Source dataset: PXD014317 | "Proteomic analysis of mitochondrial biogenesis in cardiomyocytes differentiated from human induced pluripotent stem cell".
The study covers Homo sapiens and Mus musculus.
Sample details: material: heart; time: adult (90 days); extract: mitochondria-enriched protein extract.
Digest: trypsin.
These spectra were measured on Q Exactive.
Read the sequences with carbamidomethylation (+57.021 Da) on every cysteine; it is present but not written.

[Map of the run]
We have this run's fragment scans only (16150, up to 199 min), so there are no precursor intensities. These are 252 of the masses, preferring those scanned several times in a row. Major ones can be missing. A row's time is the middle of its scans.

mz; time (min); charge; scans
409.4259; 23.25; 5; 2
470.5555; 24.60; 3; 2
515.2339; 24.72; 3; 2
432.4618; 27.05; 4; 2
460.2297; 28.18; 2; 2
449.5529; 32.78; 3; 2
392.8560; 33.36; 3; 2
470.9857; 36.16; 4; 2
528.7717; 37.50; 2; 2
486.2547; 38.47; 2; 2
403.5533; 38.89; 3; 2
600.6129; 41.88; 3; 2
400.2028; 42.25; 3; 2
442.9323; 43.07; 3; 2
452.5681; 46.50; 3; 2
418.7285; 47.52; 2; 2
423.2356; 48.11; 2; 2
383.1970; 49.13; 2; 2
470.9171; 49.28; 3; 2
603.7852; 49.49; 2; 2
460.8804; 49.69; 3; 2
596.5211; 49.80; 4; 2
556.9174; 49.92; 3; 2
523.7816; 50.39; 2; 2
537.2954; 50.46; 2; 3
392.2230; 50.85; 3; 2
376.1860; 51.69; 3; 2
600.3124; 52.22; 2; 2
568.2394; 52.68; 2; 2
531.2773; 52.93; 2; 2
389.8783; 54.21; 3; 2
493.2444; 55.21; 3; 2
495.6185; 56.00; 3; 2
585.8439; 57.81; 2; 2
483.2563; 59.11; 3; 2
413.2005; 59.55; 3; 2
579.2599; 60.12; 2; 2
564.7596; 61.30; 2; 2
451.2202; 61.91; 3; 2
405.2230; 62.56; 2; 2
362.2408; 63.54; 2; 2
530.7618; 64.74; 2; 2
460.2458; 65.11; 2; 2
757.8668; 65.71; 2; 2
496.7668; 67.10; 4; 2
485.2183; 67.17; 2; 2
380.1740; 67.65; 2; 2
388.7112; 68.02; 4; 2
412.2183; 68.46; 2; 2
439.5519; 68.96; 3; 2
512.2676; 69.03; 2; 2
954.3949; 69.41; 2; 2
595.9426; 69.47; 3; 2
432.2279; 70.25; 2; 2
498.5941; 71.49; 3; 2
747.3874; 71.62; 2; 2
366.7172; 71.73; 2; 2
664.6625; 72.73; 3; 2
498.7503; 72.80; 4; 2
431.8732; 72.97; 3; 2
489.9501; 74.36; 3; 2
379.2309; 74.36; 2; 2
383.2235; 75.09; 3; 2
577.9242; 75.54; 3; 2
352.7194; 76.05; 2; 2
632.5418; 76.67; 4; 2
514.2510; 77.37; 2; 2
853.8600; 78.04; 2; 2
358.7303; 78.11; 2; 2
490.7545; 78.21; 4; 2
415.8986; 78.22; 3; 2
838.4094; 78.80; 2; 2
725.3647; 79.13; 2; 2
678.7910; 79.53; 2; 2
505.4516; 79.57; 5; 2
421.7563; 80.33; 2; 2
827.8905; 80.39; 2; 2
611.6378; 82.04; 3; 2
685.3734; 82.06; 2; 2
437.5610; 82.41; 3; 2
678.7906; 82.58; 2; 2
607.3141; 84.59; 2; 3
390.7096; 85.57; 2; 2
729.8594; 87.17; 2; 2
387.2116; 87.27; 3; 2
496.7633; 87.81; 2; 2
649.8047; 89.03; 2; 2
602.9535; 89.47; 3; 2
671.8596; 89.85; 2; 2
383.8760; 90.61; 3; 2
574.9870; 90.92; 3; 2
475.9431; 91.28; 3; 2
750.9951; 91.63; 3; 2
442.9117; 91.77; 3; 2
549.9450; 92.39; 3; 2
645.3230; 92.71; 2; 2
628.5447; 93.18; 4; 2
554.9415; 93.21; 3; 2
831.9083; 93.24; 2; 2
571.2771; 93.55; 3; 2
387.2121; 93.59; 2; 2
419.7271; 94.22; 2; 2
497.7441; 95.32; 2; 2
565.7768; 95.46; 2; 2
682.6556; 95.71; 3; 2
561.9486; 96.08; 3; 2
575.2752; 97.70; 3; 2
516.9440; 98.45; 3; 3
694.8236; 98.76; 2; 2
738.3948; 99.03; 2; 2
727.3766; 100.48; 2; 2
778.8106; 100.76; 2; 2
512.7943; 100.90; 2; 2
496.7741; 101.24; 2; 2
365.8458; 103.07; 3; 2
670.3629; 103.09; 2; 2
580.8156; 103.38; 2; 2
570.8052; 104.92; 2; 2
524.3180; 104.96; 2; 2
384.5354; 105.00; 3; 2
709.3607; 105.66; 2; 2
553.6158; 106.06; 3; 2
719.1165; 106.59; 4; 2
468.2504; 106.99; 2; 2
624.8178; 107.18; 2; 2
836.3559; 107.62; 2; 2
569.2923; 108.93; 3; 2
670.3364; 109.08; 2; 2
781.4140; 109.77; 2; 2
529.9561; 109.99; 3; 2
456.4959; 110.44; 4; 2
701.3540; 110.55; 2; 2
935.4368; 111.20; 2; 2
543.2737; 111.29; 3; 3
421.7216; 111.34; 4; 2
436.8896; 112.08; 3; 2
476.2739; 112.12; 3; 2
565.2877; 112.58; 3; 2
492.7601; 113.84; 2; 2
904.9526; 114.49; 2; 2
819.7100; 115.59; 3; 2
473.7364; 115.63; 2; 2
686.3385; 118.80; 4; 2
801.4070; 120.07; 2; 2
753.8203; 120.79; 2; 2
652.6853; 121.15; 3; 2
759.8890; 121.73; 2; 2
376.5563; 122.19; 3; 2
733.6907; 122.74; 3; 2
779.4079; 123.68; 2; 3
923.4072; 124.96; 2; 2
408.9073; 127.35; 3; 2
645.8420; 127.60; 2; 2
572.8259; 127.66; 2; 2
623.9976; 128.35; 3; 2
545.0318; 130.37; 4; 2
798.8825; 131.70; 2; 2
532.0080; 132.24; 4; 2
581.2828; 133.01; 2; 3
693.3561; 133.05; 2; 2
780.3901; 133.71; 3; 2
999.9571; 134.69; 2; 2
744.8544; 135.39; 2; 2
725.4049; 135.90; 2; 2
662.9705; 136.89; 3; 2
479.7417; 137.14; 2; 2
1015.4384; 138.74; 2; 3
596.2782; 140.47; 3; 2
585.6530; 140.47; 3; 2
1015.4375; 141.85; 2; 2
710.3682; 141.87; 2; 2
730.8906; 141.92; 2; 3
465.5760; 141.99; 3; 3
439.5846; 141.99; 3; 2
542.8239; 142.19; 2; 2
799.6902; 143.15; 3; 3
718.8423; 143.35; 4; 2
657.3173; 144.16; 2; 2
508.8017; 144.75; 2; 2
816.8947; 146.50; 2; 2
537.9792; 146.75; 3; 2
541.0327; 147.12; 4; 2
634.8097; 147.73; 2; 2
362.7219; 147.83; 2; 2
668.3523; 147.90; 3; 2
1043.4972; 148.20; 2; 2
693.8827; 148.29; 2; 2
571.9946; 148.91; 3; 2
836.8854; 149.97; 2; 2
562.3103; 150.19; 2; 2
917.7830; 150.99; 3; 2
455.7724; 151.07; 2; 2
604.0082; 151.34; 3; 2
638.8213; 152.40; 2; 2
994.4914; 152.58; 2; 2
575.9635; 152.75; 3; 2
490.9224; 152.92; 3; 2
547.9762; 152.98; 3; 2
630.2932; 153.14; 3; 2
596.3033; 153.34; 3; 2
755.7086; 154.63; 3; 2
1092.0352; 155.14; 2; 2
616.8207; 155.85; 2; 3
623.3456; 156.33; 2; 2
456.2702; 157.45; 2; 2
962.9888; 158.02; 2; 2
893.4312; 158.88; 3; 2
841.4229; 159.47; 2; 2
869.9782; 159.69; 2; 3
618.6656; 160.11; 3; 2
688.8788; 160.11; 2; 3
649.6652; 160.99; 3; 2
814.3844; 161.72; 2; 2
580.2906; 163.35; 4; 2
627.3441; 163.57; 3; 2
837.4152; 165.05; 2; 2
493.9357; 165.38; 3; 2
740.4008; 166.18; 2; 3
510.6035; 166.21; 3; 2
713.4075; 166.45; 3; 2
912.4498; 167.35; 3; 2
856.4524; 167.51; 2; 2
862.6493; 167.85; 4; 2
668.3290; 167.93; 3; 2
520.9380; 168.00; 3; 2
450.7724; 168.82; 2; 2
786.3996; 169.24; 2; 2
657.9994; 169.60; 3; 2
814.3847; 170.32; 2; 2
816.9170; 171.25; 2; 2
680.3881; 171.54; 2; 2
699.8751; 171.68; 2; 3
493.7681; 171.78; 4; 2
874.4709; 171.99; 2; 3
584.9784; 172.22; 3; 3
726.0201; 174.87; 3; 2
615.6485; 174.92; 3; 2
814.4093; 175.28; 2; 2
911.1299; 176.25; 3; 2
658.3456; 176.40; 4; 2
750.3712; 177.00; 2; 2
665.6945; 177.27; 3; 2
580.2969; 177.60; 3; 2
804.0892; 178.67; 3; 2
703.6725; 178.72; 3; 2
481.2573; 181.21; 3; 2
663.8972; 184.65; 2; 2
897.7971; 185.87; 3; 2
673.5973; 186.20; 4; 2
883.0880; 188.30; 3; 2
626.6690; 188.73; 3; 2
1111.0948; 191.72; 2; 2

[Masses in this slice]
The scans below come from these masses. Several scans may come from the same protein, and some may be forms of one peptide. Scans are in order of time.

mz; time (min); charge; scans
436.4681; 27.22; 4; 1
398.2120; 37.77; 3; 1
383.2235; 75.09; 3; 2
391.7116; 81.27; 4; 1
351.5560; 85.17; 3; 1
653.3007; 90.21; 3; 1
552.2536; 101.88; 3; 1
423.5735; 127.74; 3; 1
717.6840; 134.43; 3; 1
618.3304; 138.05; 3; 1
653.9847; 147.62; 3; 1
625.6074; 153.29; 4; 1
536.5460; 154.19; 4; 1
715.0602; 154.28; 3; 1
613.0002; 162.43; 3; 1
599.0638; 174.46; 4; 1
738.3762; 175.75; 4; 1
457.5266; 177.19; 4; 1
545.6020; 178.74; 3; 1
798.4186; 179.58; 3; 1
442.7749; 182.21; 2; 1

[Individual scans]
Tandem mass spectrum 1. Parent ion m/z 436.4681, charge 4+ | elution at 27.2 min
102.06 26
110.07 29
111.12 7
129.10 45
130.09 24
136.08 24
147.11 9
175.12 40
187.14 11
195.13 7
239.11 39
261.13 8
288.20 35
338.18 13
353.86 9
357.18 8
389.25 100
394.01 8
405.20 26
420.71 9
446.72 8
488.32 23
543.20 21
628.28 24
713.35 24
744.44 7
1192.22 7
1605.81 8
Putative peptide: THVTHHPGSEGDVTLR, highly likely, 90%
Source protein: H-2 class I histocompatibility antigen, Q10 alpha chain (H2-Q10, P01898)
Peaks accounted for:
102.06 26 immonium E
110.07 29 immonium H
111.12 7 ?
129.10 45 ?
130.09 24 ?
136.08 24 ?
147.11 9 ?
175.12 40 y1
187.14 11 ?
195.13 7 y3^2
239.11 39 b2
261.13 8 ?
288.20 35 y2
338.18 13 b3
353.86 9 ?
357.18 8 b6^2
389.25 100 y3
394.01 8 ?
405.20 26 ?
420.71 9 ?
446.72 8 ?
488.32 23 y4
543.20 21 internal-PGSEGD
628.28 24 b12^2
713.35 24 b6
744.44 7 ?
1192.22 7 ?
1605.81 8 ?

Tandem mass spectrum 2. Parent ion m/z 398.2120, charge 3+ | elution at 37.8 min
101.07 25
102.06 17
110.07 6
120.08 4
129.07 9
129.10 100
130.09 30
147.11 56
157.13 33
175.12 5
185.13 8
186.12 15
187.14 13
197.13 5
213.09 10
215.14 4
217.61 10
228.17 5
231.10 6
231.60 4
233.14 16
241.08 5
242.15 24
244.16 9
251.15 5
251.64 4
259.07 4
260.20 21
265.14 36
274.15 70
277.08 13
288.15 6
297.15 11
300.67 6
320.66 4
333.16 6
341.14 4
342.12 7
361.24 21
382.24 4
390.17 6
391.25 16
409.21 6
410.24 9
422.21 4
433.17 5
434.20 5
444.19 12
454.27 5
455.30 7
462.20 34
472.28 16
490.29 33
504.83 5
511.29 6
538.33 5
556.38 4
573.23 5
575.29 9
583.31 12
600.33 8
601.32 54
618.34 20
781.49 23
Putative peptide: GKM[+15.9949]ELQETIK, almost certain, 99%
Source protein: NADH dehydrogenase [ubiquinone] 1 alpha subcomplex subunit 6 (Ndufa6, Q9CQZ5)
Peaks accounted for:
101.07 25 immonium Q
102.06 17 immonium E
110.07 6 ?
120.08 4 ?
129.07 9 ?
129.10 100 y1-18
130.09 30 y1-17
147.11 56 y1
157.13 33 ?
175.12 5 ?
185.13 8 ?
186.12 15 b2
187.14 13 ?
197.13 5 ?
213.09 10 ?
215.14 4 ?
217.61 10 ?
228.17 5 ?
231.10 6 ?
231.60 4 b4^2
233.14 16 ?
241.08 5 ?
242.15 24 ?
244.16 9 ?
251.15 5 ?
251.64 4 ?
259.07 4 ?
260.20 21 y2
265.14 36 ?
274.15 70 ?
277.08 13 ?
288.15 6 b5^2
297.15 11 ?
300.67 6 y5-18^2
320.66 4 ?
333.16 6 b3
341.14 4 ?
342.12 7 ?
361.24 21 y3
382.24 4 ?
390.17 6 ?
391.25 16 ?
409.21 6 ?
410.24 9 ?
422.21 4 ?
433.17 5 ?
434.20 5 a4
444.19 12 b4-18
454.27 5 ?
455.30 7 ?
462.20 34 b4
472.28 16 y4-18
490.29 33 y4
504.83 5 ?
511.29 6 b5-64
538.33 5 ?
556.38 4 ?
573.23 5 ?
575.29 9 b5
583.31 12 ?
600.33 8 y5-18
601.32 54 y5-17
618.34 20 y5
781.49 23 ?

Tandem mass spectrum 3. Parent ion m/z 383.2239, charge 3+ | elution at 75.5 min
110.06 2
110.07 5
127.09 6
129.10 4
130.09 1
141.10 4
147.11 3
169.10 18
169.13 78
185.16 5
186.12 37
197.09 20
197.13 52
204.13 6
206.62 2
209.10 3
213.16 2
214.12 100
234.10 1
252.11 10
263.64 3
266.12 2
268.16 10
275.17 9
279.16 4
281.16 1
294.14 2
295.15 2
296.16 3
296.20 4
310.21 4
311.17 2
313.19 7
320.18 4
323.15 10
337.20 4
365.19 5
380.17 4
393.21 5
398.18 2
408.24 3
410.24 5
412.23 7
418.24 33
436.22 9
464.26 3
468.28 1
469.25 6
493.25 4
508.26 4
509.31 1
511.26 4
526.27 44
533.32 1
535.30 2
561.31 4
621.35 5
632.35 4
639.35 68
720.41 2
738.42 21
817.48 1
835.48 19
Putative peptide: VNVPVIGGHAGK, almost certain, 99%
Source protein: Malate dehydrogenase, mitochondrial (Mdh2, P08249)
Peaks accounted for:
110.06 2 ?
110.07 5 immonium H
127.09 6 ?
129.10 4 y1-18
130.09 1 y1-17
141.10 4 ?
147.11 3 y1
169.10 18 ?
169.13 78 internal-VP-28
185.16 5 internal-VI-28
186.12 37 a2
197.09 20 b2-17
197.13 52 internal-VP
204.13 6 y2
206.62 2 y4^2
209.10 3 internal-HA
213.16 2 internal-VI
214.12 100 b2
234.10 1 ?
252.11 10 internal-GGH
263.64 3 y6^2
266.12 2 internal-GHA
268.16 10 ?
275.17 9 y3
279.16 4 y9^3
281.16 1 ?
294.14 2 ?
295.15 2 ?
296.16 3 b3-17
296.20 4 internal-VPV
310.21 4 internal-PVI
311.17 2 internal-NVP
313.19 7 b3
320.18 4 y7^2
323.15 10 internal-GGHA
337.20 4 ?
365.19 5 internal-IGGH
380.17 4 ?
393.21 5 b4-17
398.18 2 ?
408.24 3 ?
410.24 5 b4
412.23 7 y4
418.24 33 y9^2
436.22 9 ?
464.26 3 b10-17^2
468.28 1 ?
469.25 6 y5
493.25 4 ?
508.26 4 ?
509.31 1 b5
511.26 4 ?
526.27 44 y6
533.32 1 ?
535.30 2 ?
561.31 4 internal-PVIGGH
621.35 5 ?
632.35 4 ?
639.35 68 y7
720.41 2 ?
738.42 21 y8
817.48 1 ?
835.48 19 y9

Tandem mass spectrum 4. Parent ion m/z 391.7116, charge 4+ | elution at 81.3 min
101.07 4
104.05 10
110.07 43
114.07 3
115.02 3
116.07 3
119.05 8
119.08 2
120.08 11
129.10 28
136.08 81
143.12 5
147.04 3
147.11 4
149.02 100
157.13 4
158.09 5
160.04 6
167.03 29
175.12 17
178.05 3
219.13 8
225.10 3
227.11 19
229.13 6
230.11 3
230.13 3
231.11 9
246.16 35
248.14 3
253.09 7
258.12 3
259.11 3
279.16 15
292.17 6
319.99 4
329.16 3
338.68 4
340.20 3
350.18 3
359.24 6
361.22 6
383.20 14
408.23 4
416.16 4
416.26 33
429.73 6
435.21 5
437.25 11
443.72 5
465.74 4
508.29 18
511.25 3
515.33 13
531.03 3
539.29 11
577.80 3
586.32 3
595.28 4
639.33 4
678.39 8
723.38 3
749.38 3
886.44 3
Putative peptide: YKTQIDHYVGIAR, almost certain, 99%
Source protein: Reticulon-3 (Rtn3, Q9ES97)
Peaks accounted for:
101.07 4 immonium Q
104.05 10 ?
110.07 43 immonium H
114.07 3 ?
115.02 3 ?
116.07 3 ?
119.05 8 ?
119.08 2 ?
120.08 11 ?
129.10 28 ?
136.08 81 immonium Y
143.12 5 ?
147.04 3 ?
147.11 4 ?
149.02 100 ?
157.13 4 ?
158.09 5 y1-17
160.04 6 ?
167.03 29 ?
175.12 17 y1
178.05 3 ?
219.13 8 ?
225.10 3 internal-DH-28
227.11 19 ?
229.13 6 y2-17
230.11 3 internal-TQ
230.13 3 ?
231.11 9 ?
246.16 35 y2
248.14 3 ?
253.09 7 internal-DH
258.12 3 ?
259.11 3 ?
279.16 15 ?
292.17 6 b2
319.99 4 ?
329.16 3 ?
338.68 4 ?
340.20 3 ?
350.18 3 ?
359.24 6 y3
361.22 6 ?
383.20 14 ?
408.23 4 y7^2
416.16 4 internal-DHY
416.26 33 y4
429.73 6 ?
435.21 5 b7-17^2
437.25 11 ?
443.72 5 b7^2
465.74 4 y8^2
508.29 18 ?
511.25 3 ?
515.33 13 y5
531.03 3 ?
539.29 11 ?
577.80 3 y10-17^2
586.32 3 y10^2
595.28 4 ?
639.33 4 ?
678.39 8 y6
723.38 3 ?
749.38 3 b6
886.44 3 b7

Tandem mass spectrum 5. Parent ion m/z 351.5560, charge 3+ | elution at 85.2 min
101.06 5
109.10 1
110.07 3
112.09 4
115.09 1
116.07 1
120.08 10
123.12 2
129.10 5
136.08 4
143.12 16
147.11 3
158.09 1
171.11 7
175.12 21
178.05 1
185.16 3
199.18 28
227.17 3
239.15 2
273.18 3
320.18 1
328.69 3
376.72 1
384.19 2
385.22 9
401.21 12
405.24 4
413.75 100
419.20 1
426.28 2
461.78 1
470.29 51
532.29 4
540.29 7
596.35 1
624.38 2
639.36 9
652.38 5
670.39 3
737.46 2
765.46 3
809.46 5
Putative peptide: LLGLVRPER, almost certain, 99%
Source protein: ATP-binding cassette sub-family B member 10, mitochondrial (Abcb10, Q9JI39)
Peaks accounted for:
101.06 5 ?
109.10 1 ?
110.07 3 ?
112.09 4 immonium R-17
115.09 1 ?
116.07 1 ?
120.08 10 ?
123.12 2 ?
129.10 5 ?
136.08 4 ?
143.12 16 internal-LG-28
147.11 3 ?
158.09 1 y1-17
171.11 7 internal-LG
175.12 21 y1
178.05 1 ?
185.16 3 ?
199.18 28 a2
227.17 3 b2
239.15 2 ?
273.18 3 ?
320.18 1 y5-17^2
328.69 3 y5^2
376.72 1 y6-17^2
384.19 2 y3-17
385.22 9 ?
401.21 12 y3
405.24 4 y7-17^2
413.75 100 y7^2
419.20 1 ?
426.28 2 internal-GLVR
461.78 1 y8-17^2
470.29 51 y8^2
532.29 4 ?
540.29 7 y4-17
596.35 1 ?
624.38 2 ?
639.36 9 y5-17
652.38 5 ?
670.39 3 ?
737.46 2 ?
765.46 3 ?
809.46 5 y7-17

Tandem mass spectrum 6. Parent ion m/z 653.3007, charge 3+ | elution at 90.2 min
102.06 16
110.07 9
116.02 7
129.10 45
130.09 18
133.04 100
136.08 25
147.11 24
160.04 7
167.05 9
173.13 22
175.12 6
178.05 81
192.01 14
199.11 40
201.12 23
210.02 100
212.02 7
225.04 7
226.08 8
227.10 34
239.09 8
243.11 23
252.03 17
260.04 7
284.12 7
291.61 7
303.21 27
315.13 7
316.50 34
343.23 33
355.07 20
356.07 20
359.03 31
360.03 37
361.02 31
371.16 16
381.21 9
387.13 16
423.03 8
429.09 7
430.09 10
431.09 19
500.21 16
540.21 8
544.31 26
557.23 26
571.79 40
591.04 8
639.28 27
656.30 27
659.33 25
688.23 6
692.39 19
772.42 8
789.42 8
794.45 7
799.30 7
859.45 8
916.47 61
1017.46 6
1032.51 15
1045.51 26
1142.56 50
Putative peptide: NQQEGVCPEGSIDNSPVK, almost certain, 99%
Source protein: Serotransferrin (Tf, Q921I1)
Peaks accounted for:
102.06 16 immonium E
110.07 9 ?
116.02 7 ?
129.10 45 y1-18
130.09 18 y1-17
133.04 100 immonium C(cam)
136.08 25 ?
147.11 24 y1
160.04 7 ?
167.05 9 ?
173.13 22 ?
175.12 6 ?
178.05 81 ?
192.01 14 ?
199.11 40 ?
201.12 23 ?
210.02 100 ?
212.02 7 ?
225.04 7 ?
226.08 8 b2-17
227.10 34 ?
239.09 8 ?
243.11 23 b2
252.03 17 ?
260.04 7 ?
284.12 7 internal-PEG
291.61 7 ?
303.21 27 ?
315.13 7 internal-QEG
316.50 34 ?
343.23 33 y3
355.07 20 ?
356.07 20 ?
359.03 31 ?
360.03 37 ?
361.02 31 ?
371.16 16 b3
381.21 9 ?
387.13 16 internal-CPE
423.03 8 ?
429.09 7 ?
430.09 10 ?
431.09 19 ?
500.21 16 b4
540.21 8 b5-17
544.31 26 y5
557.23 26 b5
571.79 40 y11^2
591.04 8 ?
639.28 27 b6-17
656.30 27 b6
659.33 25 y6
688.23 6 ?
692.39 19 ?
772.42 8 y7
789.42 8 ?
794.45 7 ?
799.30 7 b7-17
859.45 8 y8
916.47 61 y9
1017.46 6 ?
1032.51 15 ?
1045.51 26 y10
1142.56 50 y11

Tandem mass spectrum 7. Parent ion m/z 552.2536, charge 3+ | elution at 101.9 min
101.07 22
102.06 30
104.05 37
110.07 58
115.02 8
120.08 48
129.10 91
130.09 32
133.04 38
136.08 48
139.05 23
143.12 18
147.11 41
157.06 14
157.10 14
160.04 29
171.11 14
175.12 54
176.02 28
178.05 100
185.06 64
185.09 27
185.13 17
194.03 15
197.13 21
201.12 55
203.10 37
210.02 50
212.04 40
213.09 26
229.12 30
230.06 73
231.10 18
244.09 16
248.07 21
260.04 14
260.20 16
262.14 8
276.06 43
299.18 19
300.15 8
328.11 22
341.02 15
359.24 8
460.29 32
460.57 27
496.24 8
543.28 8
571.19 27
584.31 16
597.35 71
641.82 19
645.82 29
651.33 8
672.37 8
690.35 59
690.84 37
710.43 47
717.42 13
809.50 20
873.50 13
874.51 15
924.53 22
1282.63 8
Putative peptide: CDPDDQDVIHTALR, almost certain, 99%
Source protein: Mitochondrial coenzyme A diphosphatase NUDT8 (Nudt8, Q9CR24)
Peaks accounted for:
101.07 22 immonium Q
102.06 30 ?
104.05 37 ?
110.07 58 immonium H
115.02 8 ?
120.08 48 ?
129.10 91 ?
130.09 32 ?
133.04 38 a1
136.08 48 ?
139.05 23 ?
143.12 18 ?
147.11 41 ?
157.06 14 ?
157.10 14 ?
160.04 29 ?
171.11 14 ?
175.12 54 y1
176.02 28 ?
178.05 100 ?
185.06 64 ?
185.09 27 ?
185.13 17 ?
194.03 15 ?
197.13 21 ?
201.12 55 ?
203.10 37 ?
210.02 50 ?
212.04 40 ?
213.09 26 ?
229.12 30 ?
230.06 73 ?
231.10 18 ?
244.09 16 ?
248.07 21 a2
260.04 14 ?
260.20 16 ?
262.14 8 ?
276.06 43 b2
299.18 19 y5^2
300.15 8 ?
328.11 22 internal-DPD
341.02 15 ?
359.24 8 y3
460.29 32 y4
460.57 27 y12^3
496.24 8 ?
543.28 8 ?
571.19 27 internal-PDDQD
584.31 16 y10^2
597.35 71 y5
641.82 19 y11^2
645.82 29 ?
651.33 8 ?
672.37 8 ?
690.35 59 y12^2
690.84 37 ?
710.43 47 y6
717.42 13 ?
809.50 20 y7
873.50 13 ?
874.51 15 ?
924.53 22 y8
1282.63 8 y11

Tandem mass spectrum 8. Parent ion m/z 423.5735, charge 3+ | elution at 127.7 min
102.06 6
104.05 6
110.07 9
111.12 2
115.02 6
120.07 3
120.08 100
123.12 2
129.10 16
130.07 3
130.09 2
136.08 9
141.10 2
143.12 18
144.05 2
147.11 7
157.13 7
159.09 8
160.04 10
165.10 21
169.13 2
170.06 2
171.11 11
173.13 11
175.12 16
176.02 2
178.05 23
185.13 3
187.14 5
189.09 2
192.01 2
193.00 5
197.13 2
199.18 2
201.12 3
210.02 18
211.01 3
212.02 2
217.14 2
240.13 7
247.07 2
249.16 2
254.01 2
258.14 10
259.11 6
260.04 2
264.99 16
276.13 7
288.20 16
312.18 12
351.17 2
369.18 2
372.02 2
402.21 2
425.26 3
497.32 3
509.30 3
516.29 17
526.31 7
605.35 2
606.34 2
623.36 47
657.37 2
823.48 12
Putative peptide: FQGLSLPTHLR, almost certain, 99%
Source protein: Large ribosomal subunit protein mL39 (Mrpl39, Q9JKF7)
Peaks accounted for:
102.06 6 ?
104.05 6 ?
110.07 9 immonium H
111.12 2 ?
115.02 6 ?
120.07 3 ?
120.08 100 immonium F
123.12 2 ?
129.10 16 ?
130.07 3 ?
130.09 2 ?
136.08 9 ?
141.10 2 ?
143.12 18 internal-GL-28
144.05 2 ?
147.11 7 ?
157.13 7 ?
159.09 8 ?
160.04 10 ?
165.10 21 ?
169.13 2 ?
170.06 2 ?
171.11 11 internal-GL
173.13 11 internal-LS-28
175.12 16 y1
176.02 2 ?
178.05 23 ?
185.13 3 ?
187.14 5 ?
189.09 2 ?
192.01 2 ?
193.00 5 ?
197.13 2 ?
199.18 2 ?
201.12 3 internal-LS
210.02 18 ?
211.01 3 ?
212.02 2 ?
217.14 2 ?
240.13 7 internal-GLS-18
247.07 2 ?
249.16 2 ?
254.01 2 ?
258.14 10 internal-GLS
259.11 6 b2-17
260.04 2 ?
264.99 16 ?
276.13 7 b2
288.20 16 y2
312.18 12 y5^2
351.17 2 ?
369.18 2 ?
372.02 2 ?
402.21 2 ?
425.26 3 y3
497.32 3 ?
509.30 3 ?
516.29 17 ?
526.31 7 y4
605.35 2 y5-18
606.34 2 ?
623.36 47 y5
657.37 2 ?
823.48 12 y7

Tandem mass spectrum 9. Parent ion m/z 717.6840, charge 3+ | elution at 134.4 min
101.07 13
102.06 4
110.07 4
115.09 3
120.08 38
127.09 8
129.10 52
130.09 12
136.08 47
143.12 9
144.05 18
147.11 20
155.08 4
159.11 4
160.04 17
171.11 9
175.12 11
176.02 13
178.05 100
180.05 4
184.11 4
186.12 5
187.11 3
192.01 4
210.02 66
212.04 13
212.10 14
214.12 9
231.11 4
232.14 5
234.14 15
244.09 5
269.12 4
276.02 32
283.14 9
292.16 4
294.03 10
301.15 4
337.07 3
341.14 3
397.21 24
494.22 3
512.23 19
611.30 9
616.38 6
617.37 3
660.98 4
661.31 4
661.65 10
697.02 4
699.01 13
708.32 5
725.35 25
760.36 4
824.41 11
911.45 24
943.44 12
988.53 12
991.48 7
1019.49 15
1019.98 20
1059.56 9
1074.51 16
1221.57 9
Putative peptide: LGPNEQYKFYSVNVDYSK, almost certain, 99%
Source protein: Cytochrome c oxidase subunit NDUFA4 (Ndufa4, Q62425)
Peaks accounted for:
101.07 13 immonium Q
102.06 4 immonium E
110.07 4 ?
115.09 3 ?
120.08 38 immonium F
127.09 8 ?
129.10 52 y1-18
130.09 12 y1-17
136.08 47 immonium Y
143.12 9 a2
144.05 18 ?
147.11 20 y1
155.08 4 ?
159.11 4 ?
160.04 17 ?
171.11 9 b2
175.12 11 ?
176.02 13 ?
178.05 100 ?
180.05 4 ?
184.11 4 ?
186.12 5 ?
187.11 3 ?
192.01 4 ?
210.02 66 ?
212.04 13 ?
212.10 14 ?
214.12 9 ?
231.11 4 ?
232.14 5 ?
234.14 15 y2
244.09 5 ?
269.12 4 internal-GPN
276.02 32 ?
283.14 9 ?
292.16 4 ?
294.03 10 ?
301.15 4 internal-SVN
337.07 3 ?
341.14 3 internal-PNE
397.21 24 y3
494.22 3 b5-17
512.23 19 y4
611.30 9 y5
616.38 6 ?
617.37 3 ?
660.98 4 y16^3
661.31 4 ?
661.65 10 ?
697.02 4 ?
699.01 13 ?
708.32 5 y6-17
725.35 25 y6
760.36 4 ?
824.41 11 y7
911.45 24 y8
943.44 12 ?
988.53 12 ?
991.48 7 ?
1019.49 15 y17^2
1019.98 20 y17^2 13C
1059.56 9 ?
1074.51 16 y9
1221.57 9 y10

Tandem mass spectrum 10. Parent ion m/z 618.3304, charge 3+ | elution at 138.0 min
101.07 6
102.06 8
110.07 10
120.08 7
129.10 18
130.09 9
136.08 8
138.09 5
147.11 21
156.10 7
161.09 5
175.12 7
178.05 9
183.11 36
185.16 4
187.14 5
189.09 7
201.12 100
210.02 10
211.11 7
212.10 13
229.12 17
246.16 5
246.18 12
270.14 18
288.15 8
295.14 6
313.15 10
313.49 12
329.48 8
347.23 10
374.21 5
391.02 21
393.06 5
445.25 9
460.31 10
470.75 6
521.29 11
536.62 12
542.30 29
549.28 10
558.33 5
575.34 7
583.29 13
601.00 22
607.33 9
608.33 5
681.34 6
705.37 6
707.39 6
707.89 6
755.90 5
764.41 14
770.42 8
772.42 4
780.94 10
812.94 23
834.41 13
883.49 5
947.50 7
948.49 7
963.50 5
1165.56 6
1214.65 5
Putative peptide: EVPNTVHLM[+15.9949]QLDITVK, almost certain, 99%
Source protein: NADH dehydrogenase [ubiquinone] 1 alpha subcomplex subunit 6 (Ndufa6, Q9CQZ5)
Peaks accounted for:
101.07 6 immonium Q
102.06 8 a1
110.07 10 immonium H
120.08 7 ?
129.10 18 y1-18
130.09 9 y1-17
136.08 8 ?
138.09 5 ?
147.11 21 y1
156.10 7 ?
161.09 5 ?
175.12 7 ?
178.05 9 ?
183.11 36 ?
185.16 4 ?
187.14 5 ?
189.09 7 ?
201.12 100 a2
210.02 10 ?
211.11 7 b2-18
212.10 13 internal-PN
229.12 17 b2
246.16 5 ?
246.18 12 y2
270.14 18 ?
288.15 8 ?
295.14 6 internal-PNT-18
313.15 10 internal-PNT
313.49 12 ?
329.48 8 ?
347.23 10 y3
374.21 5 ?
391.02 21 ?
393.06 5 ?
445.25 9 ?
460.31 10 y4
470.75 6 ?
521.29 11 ?
536.62 12 ?
542.30 29 y14^3
549.28 10 internal-PNTVH
558.33 5 ?
575.34 7 y5
583.29 13 b10^2
601.00 22 ?
607.33 9 y10^2
608.33 5 ?
681.34 6 ?
705.37 6 ?
707.39 6 y12^2
707.89 6 y12^2 13C
755.90 5 y13-17^2
764.41 14 y13^2
770.42 8 ?
772.42 4 ?
780.94 10 y14-64^2
812.94 23 y14^2
834.41 13 ?
883.49 5 ?
947.50 7 ?
948.49 7 ?
963.50 5 ?
1165.56 6 b10
1214.65 5 b11-64

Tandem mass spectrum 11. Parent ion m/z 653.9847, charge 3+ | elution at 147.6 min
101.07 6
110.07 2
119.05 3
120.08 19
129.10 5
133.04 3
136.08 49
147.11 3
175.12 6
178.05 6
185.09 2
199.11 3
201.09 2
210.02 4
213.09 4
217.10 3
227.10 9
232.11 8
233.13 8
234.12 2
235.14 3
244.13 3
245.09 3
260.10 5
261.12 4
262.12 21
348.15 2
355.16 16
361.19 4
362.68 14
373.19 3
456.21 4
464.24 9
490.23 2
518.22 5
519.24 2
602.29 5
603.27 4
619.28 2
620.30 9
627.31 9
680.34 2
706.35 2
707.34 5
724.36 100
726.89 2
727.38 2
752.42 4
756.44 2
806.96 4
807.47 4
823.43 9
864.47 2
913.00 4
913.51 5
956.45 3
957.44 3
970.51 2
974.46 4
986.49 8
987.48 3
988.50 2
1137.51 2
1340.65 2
Putative peptide: FNVSATPEQYVPYSTTR, about even, 50%; FNVTGTPEQYVPYSTTR, about even, 40%
Peaks accounted for under the best match:
101.07 6 immonium Q
110.07 2 ?
119.05 3 ?
120.08 19 immonium F
129.10 5 ?
133.04 3 ?
136.08 49 immonium Y
147.11 3 ?
175.12 6 y1
178.05 6 ?
185.09 2 ?
199.11 3 internal-TP
201.09 2 ?
210.02 4 ?
213.09 4 ?
217.10 3 ?
227.10 9 internal-PE
232.11 8 ?
233.13 8 internal-PY-28
234.12 2 a2
235.14 3 ?
244.13 3 ?
245.09 3 b2-17
260.10 5 ?
261.12 4 internal-PY
262.12 21 b2
348.15 2 internal-PYS
355.16 16 internal-PEQ
361.19 4 b3
362.68 14 y6^2
373.19 3 ?
456.21 4 internal-TPEQ
464.24 9 y4
490.23 2 ?
518.22 5 internal-PEQY
519.24 2 ?
602.29 5 b6-18
603.27 4 b6-17
619.28 2 ?
620.30 9 b6
627.31 9 y5
680.34 2 ?
706.35 2 y6-18
707.34 5 y6-17
724.36 100 y6
726.89 2 ?
727.38 2 ?
752.42 4 ?
756.44 2 ?
806.96 4 ?
807.47 4 ?
823.43 9 y7
864.47 2 ?
913.00 4 ?
913.51 5 ?
956.45 3 b9-18
957.44 3 ?
970.51 2 ?
974.46 4 b9
986.49 8 y8
987.48 3 ?
988.50 2 ?
1137.51 2 b10
1340.65 2 y11

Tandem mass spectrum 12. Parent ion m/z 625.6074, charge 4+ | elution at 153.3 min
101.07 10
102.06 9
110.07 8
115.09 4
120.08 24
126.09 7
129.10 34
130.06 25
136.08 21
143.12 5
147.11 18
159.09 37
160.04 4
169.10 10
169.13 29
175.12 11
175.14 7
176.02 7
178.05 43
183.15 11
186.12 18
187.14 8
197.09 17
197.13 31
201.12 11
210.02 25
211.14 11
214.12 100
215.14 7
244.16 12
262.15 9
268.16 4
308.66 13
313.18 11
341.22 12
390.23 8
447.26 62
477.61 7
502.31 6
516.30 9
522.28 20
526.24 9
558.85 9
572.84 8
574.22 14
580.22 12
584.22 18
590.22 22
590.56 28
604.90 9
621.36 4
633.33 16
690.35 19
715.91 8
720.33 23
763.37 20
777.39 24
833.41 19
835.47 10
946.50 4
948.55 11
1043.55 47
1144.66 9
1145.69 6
Relative to scan 3, the neutral mass is about 1351.75 Da heavier. Shared peaks include that scan's b2, b3 and y1.
Putative peptide: VNVPVIGGHAGKTIIPLISQCTPK, highly likely, 90%
Source protein: Malate dehydrogenase, mitochondrial (Mdh2, P08249)
Peaks accounted for:
101.07 10 immonium Q
102.06 9 ?
110.07 8 immonium H
115.09 4 ?
120.08 24 ?
126.09 7 ?
129.10 34 y1-18
130.06 25 ?
136.08 21 ?
143.12 5 ?
147.11 18 y1
159.09 37 ?
160.04 4 ?
169.10 10 ?
169.13 29 ?
175.12 11 ?
175.14 7 ?
176.02 7 ?
178.05 43 ?
183.15 11 ?
186.12 18 a2
187.14 8 ?
197.09 17 b2-17
197.13 31 ?
201.12 11 ?
210.02 25 ?
211.14 11 ?
214.12 100 b2
215.14 7 ?
244.16 12 y2
262.15 9 ?
268.16 4 ?
308.66 13 ?
313.18 11 b3
341.22 12 ?
390.23 8 ?
447.26 62 ?
477.61 7 ?
502.31 6 ?
516.30 9 ?
522.28 20 y9^2
526.24 9 ?
558.85 9 ?
572.84 8 ?
574.22 14 ?
580.22 12 ?
584.22 18 ?
590.22 22 ?
590.56 28 ?
604.90 9 ?
621.36 4 ?
633.33 16 ?
690.35 19 ?
715.91 8 ?
720.33 23 y6
763.37 20 ?
777.39 24 ?
833.41 19 y7
835.47 10 ?
946.50 4 y8
948.55 11 ?
1043.55 47 y9
1144.66 9 ?
1145.69 6 ?

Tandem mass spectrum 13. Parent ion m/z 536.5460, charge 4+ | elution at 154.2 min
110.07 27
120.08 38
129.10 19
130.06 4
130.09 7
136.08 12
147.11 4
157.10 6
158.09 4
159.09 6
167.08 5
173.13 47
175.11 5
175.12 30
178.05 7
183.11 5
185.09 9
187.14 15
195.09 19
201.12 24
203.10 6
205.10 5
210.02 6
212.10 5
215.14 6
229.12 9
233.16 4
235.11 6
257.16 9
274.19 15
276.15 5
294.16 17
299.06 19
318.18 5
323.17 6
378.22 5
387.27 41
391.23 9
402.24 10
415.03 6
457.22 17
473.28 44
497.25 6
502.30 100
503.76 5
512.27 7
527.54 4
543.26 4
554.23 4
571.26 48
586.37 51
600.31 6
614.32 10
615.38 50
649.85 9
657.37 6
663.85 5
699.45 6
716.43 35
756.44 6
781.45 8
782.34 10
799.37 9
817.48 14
Putative peptide: HGVYNPNKIFGVTTLDIVR, almost certain, 99%
Source protein: Malate dehydrogenase, mitochondrial (Mdh2, P08249)
Peaks accounted for:
110.07 27 immonium H
120.08 38 immonium F
129.10 19 internal-GV-28
130.06 4 ?
130.09 7 ?
136.08 12 immonium Y
147.11 4 ?
157.10 6 internal-GV
158.09 4 y1-17
159.09 6 ?
167.08 5 ?
173.13 47 ?
175.11 5 internal-TT-28
175.12 30 y1
178.05 7 ?
183.11 5 ?
185.09 9 internal-TT-18
187.14 15 internal-TL-28
195.09 19 b2
201.12 24 ?
203.10 6 internal-TT
205.10 5 internal-FG
210.02 6 ?
212.10 5 internal-NP
215.14 6 internal-TL
229.12 9 internal-LD
233.16 4 ?
235.11 6 ?
257.16 9 y2-17
274.19 15 y2
276.15 5 b3-18
294.16 17 b3
299.06 19 ?
318.18 5 internal-IFG
323.17 6 ?
378.22 5 ?
387.27 41 y3
391.23 9 ?
402.24 10 ?
415.03 6 ?
457.22 17 b4
473.28 44 ?
497.25 6 ?
502.30 100 y4
503.76 5 b9-17^2
512.27 7 b9^2
527.54 4 ?
543.26 4 ?
554.23 4 ?
571.26 48 b5
586.37 51 ?
600.31 6 ?
614.32 10 b11^2
615.38 50 y5
649.85 9 ?
657.37 6 internal-PNKIFG
663.85 5 b12^2
699.45 6 ?
716.43 35 y6
756.44 6 ?
781.45 8 ?
782.34 10 ?
799.37 9 ?
817.48 14 y7
Likely also present: SLNSEM[+15.9949]DNILANLR, 3+, precursor 535.93. Ions: 201.12 = b2, 402.24 = y3, 473.28 = y4, 586.37 = y5, 699.45 = y6

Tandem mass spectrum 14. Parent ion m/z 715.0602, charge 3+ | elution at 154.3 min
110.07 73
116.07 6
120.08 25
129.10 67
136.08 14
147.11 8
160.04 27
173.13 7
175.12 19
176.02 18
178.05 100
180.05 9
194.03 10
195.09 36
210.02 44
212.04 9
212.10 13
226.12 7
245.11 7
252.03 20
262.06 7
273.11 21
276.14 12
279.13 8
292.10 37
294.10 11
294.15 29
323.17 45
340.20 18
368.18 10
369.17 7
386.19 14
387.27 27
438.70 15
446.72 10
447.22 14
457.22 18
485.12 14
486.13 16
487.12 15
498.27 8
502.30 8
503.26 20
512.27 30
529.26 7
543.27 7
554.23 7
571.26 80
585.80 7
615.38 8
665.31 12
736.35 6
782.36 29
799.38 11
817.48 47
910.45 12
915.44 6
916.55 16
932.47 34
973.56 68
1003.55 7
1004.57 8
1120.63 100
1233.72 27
Same neutral mass as scan 13, at another charge and at about the same time. Recurring here: scan 13's b4, b5, b9^2, y1, y3, y4, y5 and y7.
Putative peptide: HGVYNPNKIFGVTTLDIVR, almost certain, 99%
Source protein: Malate dehydrogenase, mitochondrial (Mdh2, P08249)
Peaks accounted for:
110.07 73 immonium H
116.07 6 ?
120.08 25 immonium F
129.10 67 ?
136.08 14 immonium Y
147.11 8 ?
160.04 27 ?
173.13 7 ?
175.12 19 y1
176.02 18 ?
178.05 100 ?
180.05 9 ?
194.03 10 ?
195.09 36 b2
210.02 44 ?
212.04 9 ?
212.10 13 internal-NP
226.12 7 ?
245.11 7 ?
252.03 20 ?
262.06 7 ?
273.11 21 ?
276.14 12 b3-18
279.13 8 ?
292.10 37 ?
294.10 11 ?
294.15 29 b3
323.17 45 ?
340.20 18 internal-PNK
368.18 10 ?
369.17 7 ?
386.19 14 ?
387.27 27 y3
438.70 15 ?
446.72 10 b8-18^2
447.22 14 b8-17^2
457.22 18 b4
485.12 14 ?
486.13 16 ?
487.12 15 ?
498.27 8 ?
502.30 8 y4
503.26 20 b9-18^2
512.27 30 b9^2
529.26 7 ?
543.27 7 a5
554.23 7 b5-17
571.26 80 b5
585.80 7 b10^2
615.38 8 y5
665.31 12 ?
736.35 6 ?
782.36 29 b7
799.38 11 ?
817.48 47 y7
910.45 12 b8
915.44 6 ?
916.55 16 y8
932.47 34 ?
973.56 68 y9
1003.55 7 y18^2
1004.57 8 ?
1120.63 100 y10
1233.72 27 y11

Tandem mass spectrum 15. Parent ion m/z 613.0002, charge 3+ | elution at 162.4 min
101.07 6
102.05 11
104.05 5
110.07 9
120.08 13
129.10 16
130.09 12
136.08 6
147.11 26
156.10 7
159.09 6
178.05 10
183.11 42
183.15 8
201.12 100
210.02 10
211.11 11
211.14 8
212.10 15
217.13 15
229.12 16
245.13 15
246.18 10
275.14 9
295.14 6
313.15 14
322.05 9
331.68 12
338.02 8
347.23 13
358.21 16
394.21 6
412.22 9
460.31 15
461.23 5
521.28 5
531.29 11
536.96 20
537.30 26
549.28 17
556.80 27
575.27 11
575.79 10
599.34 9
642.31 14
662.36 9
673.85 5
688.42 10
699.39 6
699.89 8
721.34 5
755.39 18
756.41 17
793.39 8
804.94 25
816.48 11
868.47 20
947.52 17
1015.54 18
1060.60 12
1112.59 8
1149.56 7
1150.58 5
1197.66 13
Against scan 10, this peptide measures about 15.99 Da lighter. Recurring here: that scan's b2, y1, y2, y3 and y4. Moved by the same mass, divided by the ion's charge: that scan's b10 to 1149.56, y10^2 to 599.34, y12^2 to 699.39, y13^2 to 756.41, y14^2 to 804.94.
Putative peptide: EVPNTVHLMQLDITVK, almost certain, 99%
Source protein: NADH dehydrogenase [ubiquinone] 1 alpha subcomplex subunit 6 (Ndufa6, Q9CQZ5)
Peaks accounted for:
101.07 6 immonium Q
102.05 11 a1
104.05 5 immonium M
110.07 9 immonium H
120.08 13 ?
129.10 16 y1-18
130.09 12 y1-17
136.08 6 ?
147.11 26 y1
156.10 7 ?
159.09 6 ?
178.05 10 ?
183.11 42 ?
183.15 8 ?
201.12 100 a2
210.02 10 ?
211.11 11 b2-18
211.14 8 ?
212.10 15 internal-PN
217.13 15 ?
229.12 16 b2
245.13 15 ?
246.18 10 y2
275.14 9 ?
295.14 6 internal-PNT-18
313.15 14 internal-PNT
322.05 9 ?
331.68 12 ?
338.02 8 ?
347.23 13 y3
358.21 16 ?
394.21 6 ?
412.22 9 internal-VPNT
460.31 15 y4
461.23 5 ?
521.28 5 ?
531.29 11 ?
536.96 20 y14^3
537.30 26 y14^3 13C
549.28 17 internal-PNTVH
556.80 27 ?
575.27 11 ?
575.79 10 ?
599.34 9 y10^2
642.31 14 ?
662.36 9 internal-PNTVHL
673.85 5 ?
688.42 10 y6
699.39 6 y12^2
699.89 8 y12^2 13C
721.34 5 ?
755.39 18 ?
756.41 17 y13^2
793.39 8 ?
804.94 25 y14^2
816.48 11 y7
868.47 20 ?
947.52 17 y8
1015.54 18 ?
1060.60 12 y9
1112.59 8 ?
1149.56 7 b10
1150.58 5 ?
1197.66 13 y10

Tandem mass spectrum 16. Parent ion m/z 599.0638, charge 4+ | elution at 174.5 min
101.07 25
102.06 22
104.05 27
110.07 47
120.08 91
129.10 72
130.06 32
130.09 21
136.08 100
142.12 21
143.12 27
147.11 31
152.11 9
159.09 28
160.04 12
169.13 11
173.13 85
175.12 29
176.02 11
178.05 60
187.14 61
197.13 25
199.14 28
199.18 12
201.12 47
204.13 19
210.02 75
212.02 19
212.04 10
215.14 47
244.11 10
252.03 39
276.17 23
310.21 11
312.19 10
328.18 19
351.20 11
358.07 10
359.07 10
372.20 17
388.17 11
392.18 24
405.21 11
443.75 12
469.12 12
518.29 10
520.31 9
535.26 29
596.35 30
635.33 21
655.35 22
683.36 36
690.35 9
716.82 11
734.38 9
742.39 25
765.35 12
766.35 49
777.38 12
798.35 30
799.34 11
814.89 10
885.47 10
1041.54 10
Putative peptide: LTLYDIAHTPGVAADLSHIETR, highly likely, 90%
Source protein: Malate dehydrogenase, mitochondrial (Mdh2, P08249)
Peaks accounted for:
101.07 25 ?
102.06 22 immonium E
104.05 27 ?
110.07 47 immonium H
120.08 91 ?
129.10 72 ?
130.06 32 ?
130.09 21 ?
136.08 100 immonium Y
142.12 21 ?
143.12 27 ?
147.11 31 ?
152.11 9 ?
159.09 28 ?
160.04 12 ?
169.13 11 ?
173.13 85 ?
175.12 29 y1
176.02 11 ?
178.05 60 ?
187.14 61 a2
197.13 25 b2-18
199.14 28 ?
199.18 12 ?
201.12 47 ?
204.13 19 ?
210.02 75 ?
212.02 19 ?
212.04 10 ?
215.14 47 b2
244.11 10 ?
252.03 39 ?
276.17 23 y2
310.21 11 b3-18
312.19 10 ?
328.18 19 y5^2
351.20 11 ?
358.07 10 ?
359.07 10 ?
372.20 17 ?
388.17 11 ?
392.18 24 internal-LYD
405.21 11 y3
443.75 12 ?
469.12 12 ?
518.29 10 y4
520.31 9 ?
535.26 29 ?
596.35 30 ?
635.33 21 ?
655.35 22 y5
683.36 36 y13^2
690.35 9 ?
716.82 11 ?
734.38 9 ?
742.39 25 y6
765.35 12 ?
766.35 49 ?
777.38 12 ?
798.35 30 ?
799.34 11 ?
814.89 10 ?
885.47 10 y17-18^2
1041.54 10 y9

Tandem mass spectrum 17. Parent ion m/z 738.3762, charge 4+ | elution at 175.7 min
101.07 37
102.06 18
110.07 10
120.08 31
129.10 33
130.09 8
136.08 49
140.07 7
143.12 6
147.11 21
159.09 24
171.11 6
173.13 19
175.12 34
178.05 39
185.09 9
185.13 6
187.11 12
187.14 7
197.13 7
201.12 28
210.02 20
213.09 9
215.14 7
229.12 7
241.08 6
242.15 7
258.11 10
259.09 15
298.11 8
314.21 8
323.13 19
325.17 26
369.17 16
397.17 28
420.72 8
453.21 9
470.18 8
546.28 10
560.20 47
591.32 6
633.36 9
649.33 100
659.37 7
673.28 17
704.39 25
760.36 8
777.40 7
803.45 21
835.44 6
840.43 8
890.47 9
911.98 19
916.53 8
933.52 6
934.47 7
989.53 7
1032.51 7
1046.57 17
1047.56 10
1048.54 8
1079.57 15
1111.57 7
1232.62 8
Putative peptide: ETQEELGLEVPKEHVWGVLQPVYDR, highly likely, 90%
Source protein: Mitochondrial coenzyme A diphosphatase NUDT8 (Nudt8, Q9CR24)
Peaks accounted for:
101.07 37 immonium Q
102.06 18 a1
110.07 10 immonium H
120.08 31 ?
129.10 33 ?
130.09 8 ?
136.08 49 immonium Y
140.07 7 ?
143.12 6 ?
147.11 21 ?
159.09 24 immonium W
171.11 6 ?
173.13 19 ?
175.12 34 y1
178.05 39 ?
185.09 9 ?
185.13 6 ?
187.11 12 ?
187.14 7 ?
197.13 7 ?
201.12 28 ?
210.02 20 ?
213.09 9 b2-18
215.14 7 ?
229.12 7 ?
241.08 6 ?
242.15 7 ?
258.11 10 ?
259.09 15 ?
298.11 8 ?
314.21 8 ?
323.13 19 ?
325.17 26 y5^2
369.17 16 ?
397.17 28 ?
420.72 8 ?
453.21 9 y3
470.18 8 b4-18
546.28 10 ?
560.20 47 ?
591.32 6 internal-PKEHV
633.36 9 ?
649.33 100 y5
659.37 7 ?
673.28 17 ?
704.39 25 ?
760.36 8 y6-17
777.40 7 y6
803.45 21 ?
835.44 6 ?
840.43 8 ?
890.47 9 y7
911.98 19 y15^2
916.53 8 ?
933.52 6 ?
934.47 7 ?
989.53 7 y8
1032.51 7 ?
1046.57 17 y9
1047.56 10 ?
1048.54 8 ?
1079.57 15 ?
1111.57 7 ?
1232.62 8 y10

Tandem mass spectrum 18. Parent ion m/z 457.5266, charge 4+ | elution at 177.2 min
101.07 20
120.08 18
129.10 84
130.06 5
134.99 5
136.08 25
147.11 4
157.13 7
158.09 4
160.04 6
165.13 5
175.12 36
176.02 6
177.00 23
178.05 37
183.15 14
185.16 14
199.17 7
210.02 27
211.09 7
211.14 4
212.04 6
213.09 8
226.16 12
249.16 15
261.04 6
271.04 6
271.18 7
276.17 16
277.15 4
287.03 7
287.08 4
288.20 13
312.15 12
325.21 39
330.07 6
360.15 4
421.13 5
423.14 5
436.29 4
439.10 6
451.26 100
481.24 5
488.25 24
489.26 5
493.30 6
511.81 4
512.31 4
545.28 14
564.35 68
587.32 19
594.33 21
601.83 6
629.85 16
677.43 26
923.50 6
Putative peptide: KFPDVPKPLQILYIR, almost certain, 99%
Source protein: FAD synthase (Flad1, Q8R123)
Peaks accounted for:
101.07 20 immonium Q
120.08 18 immonium F
129.10 84 ?
130.06 5 ?
134.99 5 ?
136.08 25 immonium Y
147.11 4 ?
157.13 7 ?
158.09 4 y1-17
160.04 6 ?
165.13 5 ?
175.12 36 y1
176.02 6 ?
177.00 23 ?
178.05 37 ?
183.15 14 internal-PL-28
185.16 14 ?
199.17 7 ?
210.02 27 ?
211.09 7 ?
211.14 4 internal-PL
212.04 6 ?
213.09 8 internal-PD
226.16 12 internal-PK
249.16 15 internal-LY-28
261.04 6 ?
271.04 6 ?
271.18 7 y2-17
276.17 16 b2
277.15 4 internal-LY
287.03 7 ?
287.08 4 ?
288.20 13 y2
312.15 12 internal-PDV
325.21 39 ?
330.07 6 ?
360.15 4 internal-FPD
421.13 5 ?
423.14 5 ?
436.29 4 internal-PKPL
439.10 6 ?
451.26 100 y3
481.24 5 ?
488.25 24 b4
489.26 5 ?
493.30 6 ?
511.81 4 b9^2
512.31 4 b9^2 13C
545.28 14 ?
564.35 68 y4
587.32 19 b5
594.33 21 ?
601.83 6 ?
629.85 16 ?
677.43 26 y5
923.50 6 ?

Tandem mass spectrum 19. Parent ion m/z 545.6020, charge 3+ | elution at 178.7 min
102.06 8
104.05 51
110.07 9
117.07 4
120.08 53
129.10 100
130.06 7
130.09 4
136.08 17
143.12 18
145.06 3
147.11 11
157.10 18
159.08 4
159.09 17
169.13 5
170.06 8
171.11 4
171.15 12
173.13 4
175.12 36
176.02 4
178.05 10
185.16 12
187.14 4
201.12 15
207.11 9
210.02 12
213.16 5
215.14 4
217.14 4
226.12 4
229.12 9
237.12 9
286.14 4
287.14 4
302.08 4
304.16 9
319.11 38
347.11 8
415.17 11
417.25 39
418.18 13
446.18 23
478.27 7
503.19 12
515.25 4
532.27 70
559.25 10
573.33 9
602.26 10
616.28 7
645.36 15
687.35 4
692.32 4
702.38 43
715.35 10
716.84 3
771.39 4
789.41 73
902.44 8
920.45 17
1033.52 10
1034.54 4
Putative peptide: DLGVFIPAPM[+15.9949]AQGM[+15.9949]R, more likely than not, 75%
Source protein: Eukaryotic translation initiation factor 4 gamma 2 (EIF4G2, P78344, Homo sapiens), if the peptide is right
Peaks accounted for:
102.06 8 ?
104.05 51 immonium M
110.07 9 ?
117.07 4 ?
120.08 53 immonium F
129.10 100 ?
130.06 7 ?
130.09 4 ?
136.08 17 ?
143.12 18 ?
145.06 3 ?
147.11 11 ?
157.10 18 ?
159.08 4 ?
159.09 17 ?
169.13 5 ?
170.06 8 ?
171.11 4 ?
171.15 12 ?
173.13 4 ?
175.12 36 y1
176.02 4 ?
178.05 10 ?
185.16 12 ?
187.14 4 ?
201.12 15 a2
207.11 9 ?
210.02 12 ?
213.16 5 ?
215.14 4 ?
217.14 4 ?
226.12 4 ?
229.12 9 b2
237.12 9 ?
286.14 4 b3
287.14 4 ?
302.08 4 ?
304.16 9 ?
319.11 38 ?
347.11 8 ?
415.17 11 ?
417.25 39 internal-LGVF
418.18 13 ?
446.18 23 ?
478.27 7 ?
503.19 12 ?
515.25 4 ?
532.27 70 b5
559.25 10 ?
573.33 9 ?
602.26 10 ?
616.28 7 ?
645.36 15 b6
687.35 4 ?
692.32 4 ?
702.38 43 ?
715.35 10 ?
716.84 3 ?
771.39 4 ?
789.41 73 ?
902.44 8 ?
920.45 17 ?
1033.52 10 ?
1034.54 4 ?

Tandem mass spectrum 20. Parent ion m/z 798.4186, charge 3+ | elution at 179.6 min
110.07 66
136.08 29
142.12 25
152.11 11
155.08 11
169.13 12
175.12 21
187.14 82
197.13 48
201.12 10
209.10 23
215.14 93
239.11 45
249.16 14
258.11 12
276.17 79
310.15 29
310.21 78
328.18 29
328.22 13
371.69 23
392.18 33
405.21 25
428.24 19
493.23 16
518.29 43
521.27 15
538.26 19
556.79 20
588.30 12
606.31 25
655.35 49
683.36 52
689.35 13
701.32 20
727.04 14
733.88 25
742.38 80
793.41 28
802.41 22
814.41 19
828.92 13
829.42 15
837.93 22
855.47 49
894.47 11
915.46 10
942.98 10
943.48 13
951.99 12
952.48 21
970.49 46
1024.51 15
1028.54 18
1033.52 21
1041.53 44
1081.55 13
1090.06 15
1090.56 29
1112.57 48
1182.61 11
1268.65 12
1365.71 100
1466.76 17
Same neutral mass as scan 16, in a different charge state, but 5 min later. Recurring here: that scan's y2, y3, y4, y5, y5^2, y6, y9 and y13^2.
Putative peptide: LTLYDIAHTPGVAADLSHIETR, almost certain, 99%
Source protein: Malate dehydrogenase, mitochondrial (Mdh2, P08249)
Peaks accounted for:
110.07 66 immonium H
136.08 29 immonium Y
142.12 25 ?
152.11 11 ?
155.08 11 internal-PG
169.13 12 ?
175.12 21 y1
187.14 82 a2
197.13 48 b2-18
201.12 10 internal-LS
209.10 23 internal-AH
215.14 93 b2
239.11 45 internal-HT
249.16 14 ?
258.11 12 internal-AAD
276.17 79 y2
310.15 29 internal-AHT
310.21 78 b3-18
328.18 29 y5^2
328.22 13 b3
371.69 23 y6^2
392.18 33 internal-LYD
405.21 25 y3
428.24 19 y7^2
493.23 16 internal-TLYD
518.29 43 y4
521.27 15 y9^2
538.26 19 ?
556.79 20 y10^2
588.30 12 b5-18
606.31 25 b5
655.35 49 y5
683.36 52 y13^2
689.35 13 y19^3
701.32 20 ?
727.04 14 y20^3
733.88 25 y14^2
742.38 80 y6
793.41 28 y15-18^2
802.41 22 y15^2
814.41 19 ?
828.92 13 y16-18^2
829.42 15 y16-18^2 13C
837.93 22 y16^2
855.47 49 y7
894.47 11 y17^2
915.46 10 ?
942.98 10 y18-18^2
943.48 13 y18-18^2 13C
951.99 12 y18^2
952.48 21 y8-18
970.49 46 y8
1024.51 15 ?
1028.54 18 b9
1033.52 21 y19^2
1041.53 44 y9
1081.55 13 y20-17^2
1090.06 15 y20^2
1090.56 29 y20^2 13C
1112.57 48 y10
1182.61 11 b11
1268.65 12 y12
1365.71 100 y13
1466.76 17 y14

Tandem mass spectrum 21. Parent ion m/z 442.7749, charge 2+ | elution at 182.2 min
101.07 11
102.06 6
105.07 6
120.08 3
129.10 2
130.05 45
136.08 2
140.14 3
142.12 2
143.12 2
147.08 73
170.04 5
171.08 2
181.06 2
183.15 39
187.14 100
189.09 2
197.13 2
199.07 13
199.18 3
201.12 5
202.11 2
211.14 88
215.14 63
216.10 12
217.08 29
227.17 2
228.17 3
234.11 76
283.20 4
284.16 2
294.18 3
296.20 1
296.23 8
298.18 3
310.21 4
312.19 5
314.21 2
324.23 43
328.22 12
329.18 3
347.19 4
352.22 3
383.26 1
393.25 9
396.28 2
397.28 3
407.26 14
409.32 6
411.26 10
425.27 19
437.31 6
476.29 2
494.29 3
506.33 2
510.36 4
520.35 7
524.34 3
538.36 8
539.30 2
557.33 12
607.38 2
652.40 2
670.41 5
Putative peptide: TIIPLISQ, almost certain, 99%
Source protein: Malate dehydrogenase, mitochondrial (Mdh2, P08249)
Peaks accounted for:
101.07 11 immonium Q
102.06 6 ?
105.07 6 ?
120.08 3 ?
129.10 2 ?
130.05 45 y1-17
136.08 2 ?
140.14 3 ?
142.12 2 ?
143.12 2 ?
147.08 73 y1
170.04 5 ?
171.08 2 ?
181.06 2 ?
183.15 39 internal-IP-28
187.14 100 a2
189.09 2 ?
197.13 2 b2-18
199.07 13 ?
199.18 3 internal-II-28
201.12 5 internal-IS
202.11 2 ?
211.14 88 internal-IP
215.14 63 b2
216.10 12 y2-18
217.08 29 y2-17
227.17 2 internal-II
228.17 3 ?
234.11 76 y2
283.20 4 ?
284.16 2 ?
294.18 3 ?
296.20 1 internal-LIS-18
296.23 8 ?
298.18 3 ?
310.21 4 b3-18
312.19 5 ?
314.21 2 internal-LIS
324.23 43 internal-IIP
328.22 12 b3
329.18 3 y3-18
347.19 4 y3
352.22 3 ?
383.26 1 ?
393.25 9 ?
396.28 2 ?
397.28 3 a4
407.26 14 b4-18
409.32 6 ?
411.26 10 internal-PLIS
425.27 19 b4
437.31 6 internal-IIPL
476.29 2 ?
494.29 3 ?
506.33 2 ?
510.36 4 a5
520.35 7 b5-18
524.34 3 ?
538.36 8 b5
539.30 2 ?
557.33 12 y5
607.38 2 ?
652.40 2 y6-18
670.41 5 y6

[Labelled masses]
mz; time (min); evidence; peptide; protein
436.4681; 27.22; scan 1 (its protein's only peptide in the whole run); THVTHHPGSEGDVTLR; H2-Q10 (rests on one peptide)
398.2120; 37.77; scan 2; GKM[+15.9949]ELQETIK; Ndufa6
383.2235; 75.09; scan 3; VNVPVIGGHAGK; Mdh2
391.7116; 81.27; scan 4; YKTQIDHYVGIAR; Rtn3
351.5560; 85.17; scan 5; LLGLVRPER; Abcb10
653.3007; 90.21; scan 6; NQQEGVCPEGSIDNSPVK; Tf
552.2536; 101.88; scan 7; CDPDDQDVIHTALR; Nudt8
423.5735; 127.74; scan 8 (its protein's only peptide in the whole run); FQGLSLPTHLR; Mrpl39 (rests on one peptide)
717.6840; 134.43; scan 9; LGPNEQYKFYSVNVDYSK; Ndufa4
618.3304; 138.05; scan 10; EVPNTVHLM[+15.9949]QLDITVK; Ndufa6
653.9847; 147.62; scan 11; FNVSATPEQYVPYSTTR (uncertain); -
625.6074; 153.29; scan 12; VNVPVIGGHAGKTIIPLISQCTPK; Mdh2
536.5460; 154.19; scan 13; HGVYNPNKIFGVTTLDIVR; Mdh2
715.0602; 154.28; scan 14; HGVYNPNKIFGVTTLDIVR; Mdh2
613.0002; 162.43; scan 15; EVPNTVHLMQLDITVK; Ndufa6
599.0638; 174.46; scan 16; LTLYDIAHTPGVAADLSHIETR; Mdh2
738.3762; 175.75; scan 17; ETQEELGLEVPKEHVWGVLQPVYDR; Nudt8
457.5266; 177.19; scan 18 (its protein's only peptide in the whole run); KFPDVPKPLQILYIR; Flad1 (rests on one peptide)
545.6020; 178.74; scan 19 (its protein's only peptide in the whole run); DLGVFIPAPM[+15.9949]AQGM[+15.9949]R (uncertain); EIF4G2, if the peptide is right (rests on one peptide)
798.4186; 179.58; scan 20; LTLYDIAHTPGVAADLSHIETR; Mdh2
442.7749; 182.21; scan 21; TIIPLISQ; Mdh2

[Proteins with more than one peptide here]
- Scans 2, 10 and 15: 2 peptides of NADH dehydrogenase [ubiquinone] 1 alpha subcomplex subunit 6 (Ndufa6, Q9CQZ5). These scans cover residues 45-60 and 89-98 of its 131 residues.
- Scans 3, 12, 13, 14, 16, 20 and 21: 5 peptides of Malate dehydrogenase, mitochondrial (Mdh2, P08249). These scans cover residues 53-74, 158-176 and 192-215 of its 338 residues.
- Scans 7 and 17: 2 peptides of Mitochondrial coenzyme A diphosphatase NUDT8 (Nudt8, Q9CR24). These scans cover residues 71-109 of its 210 residues.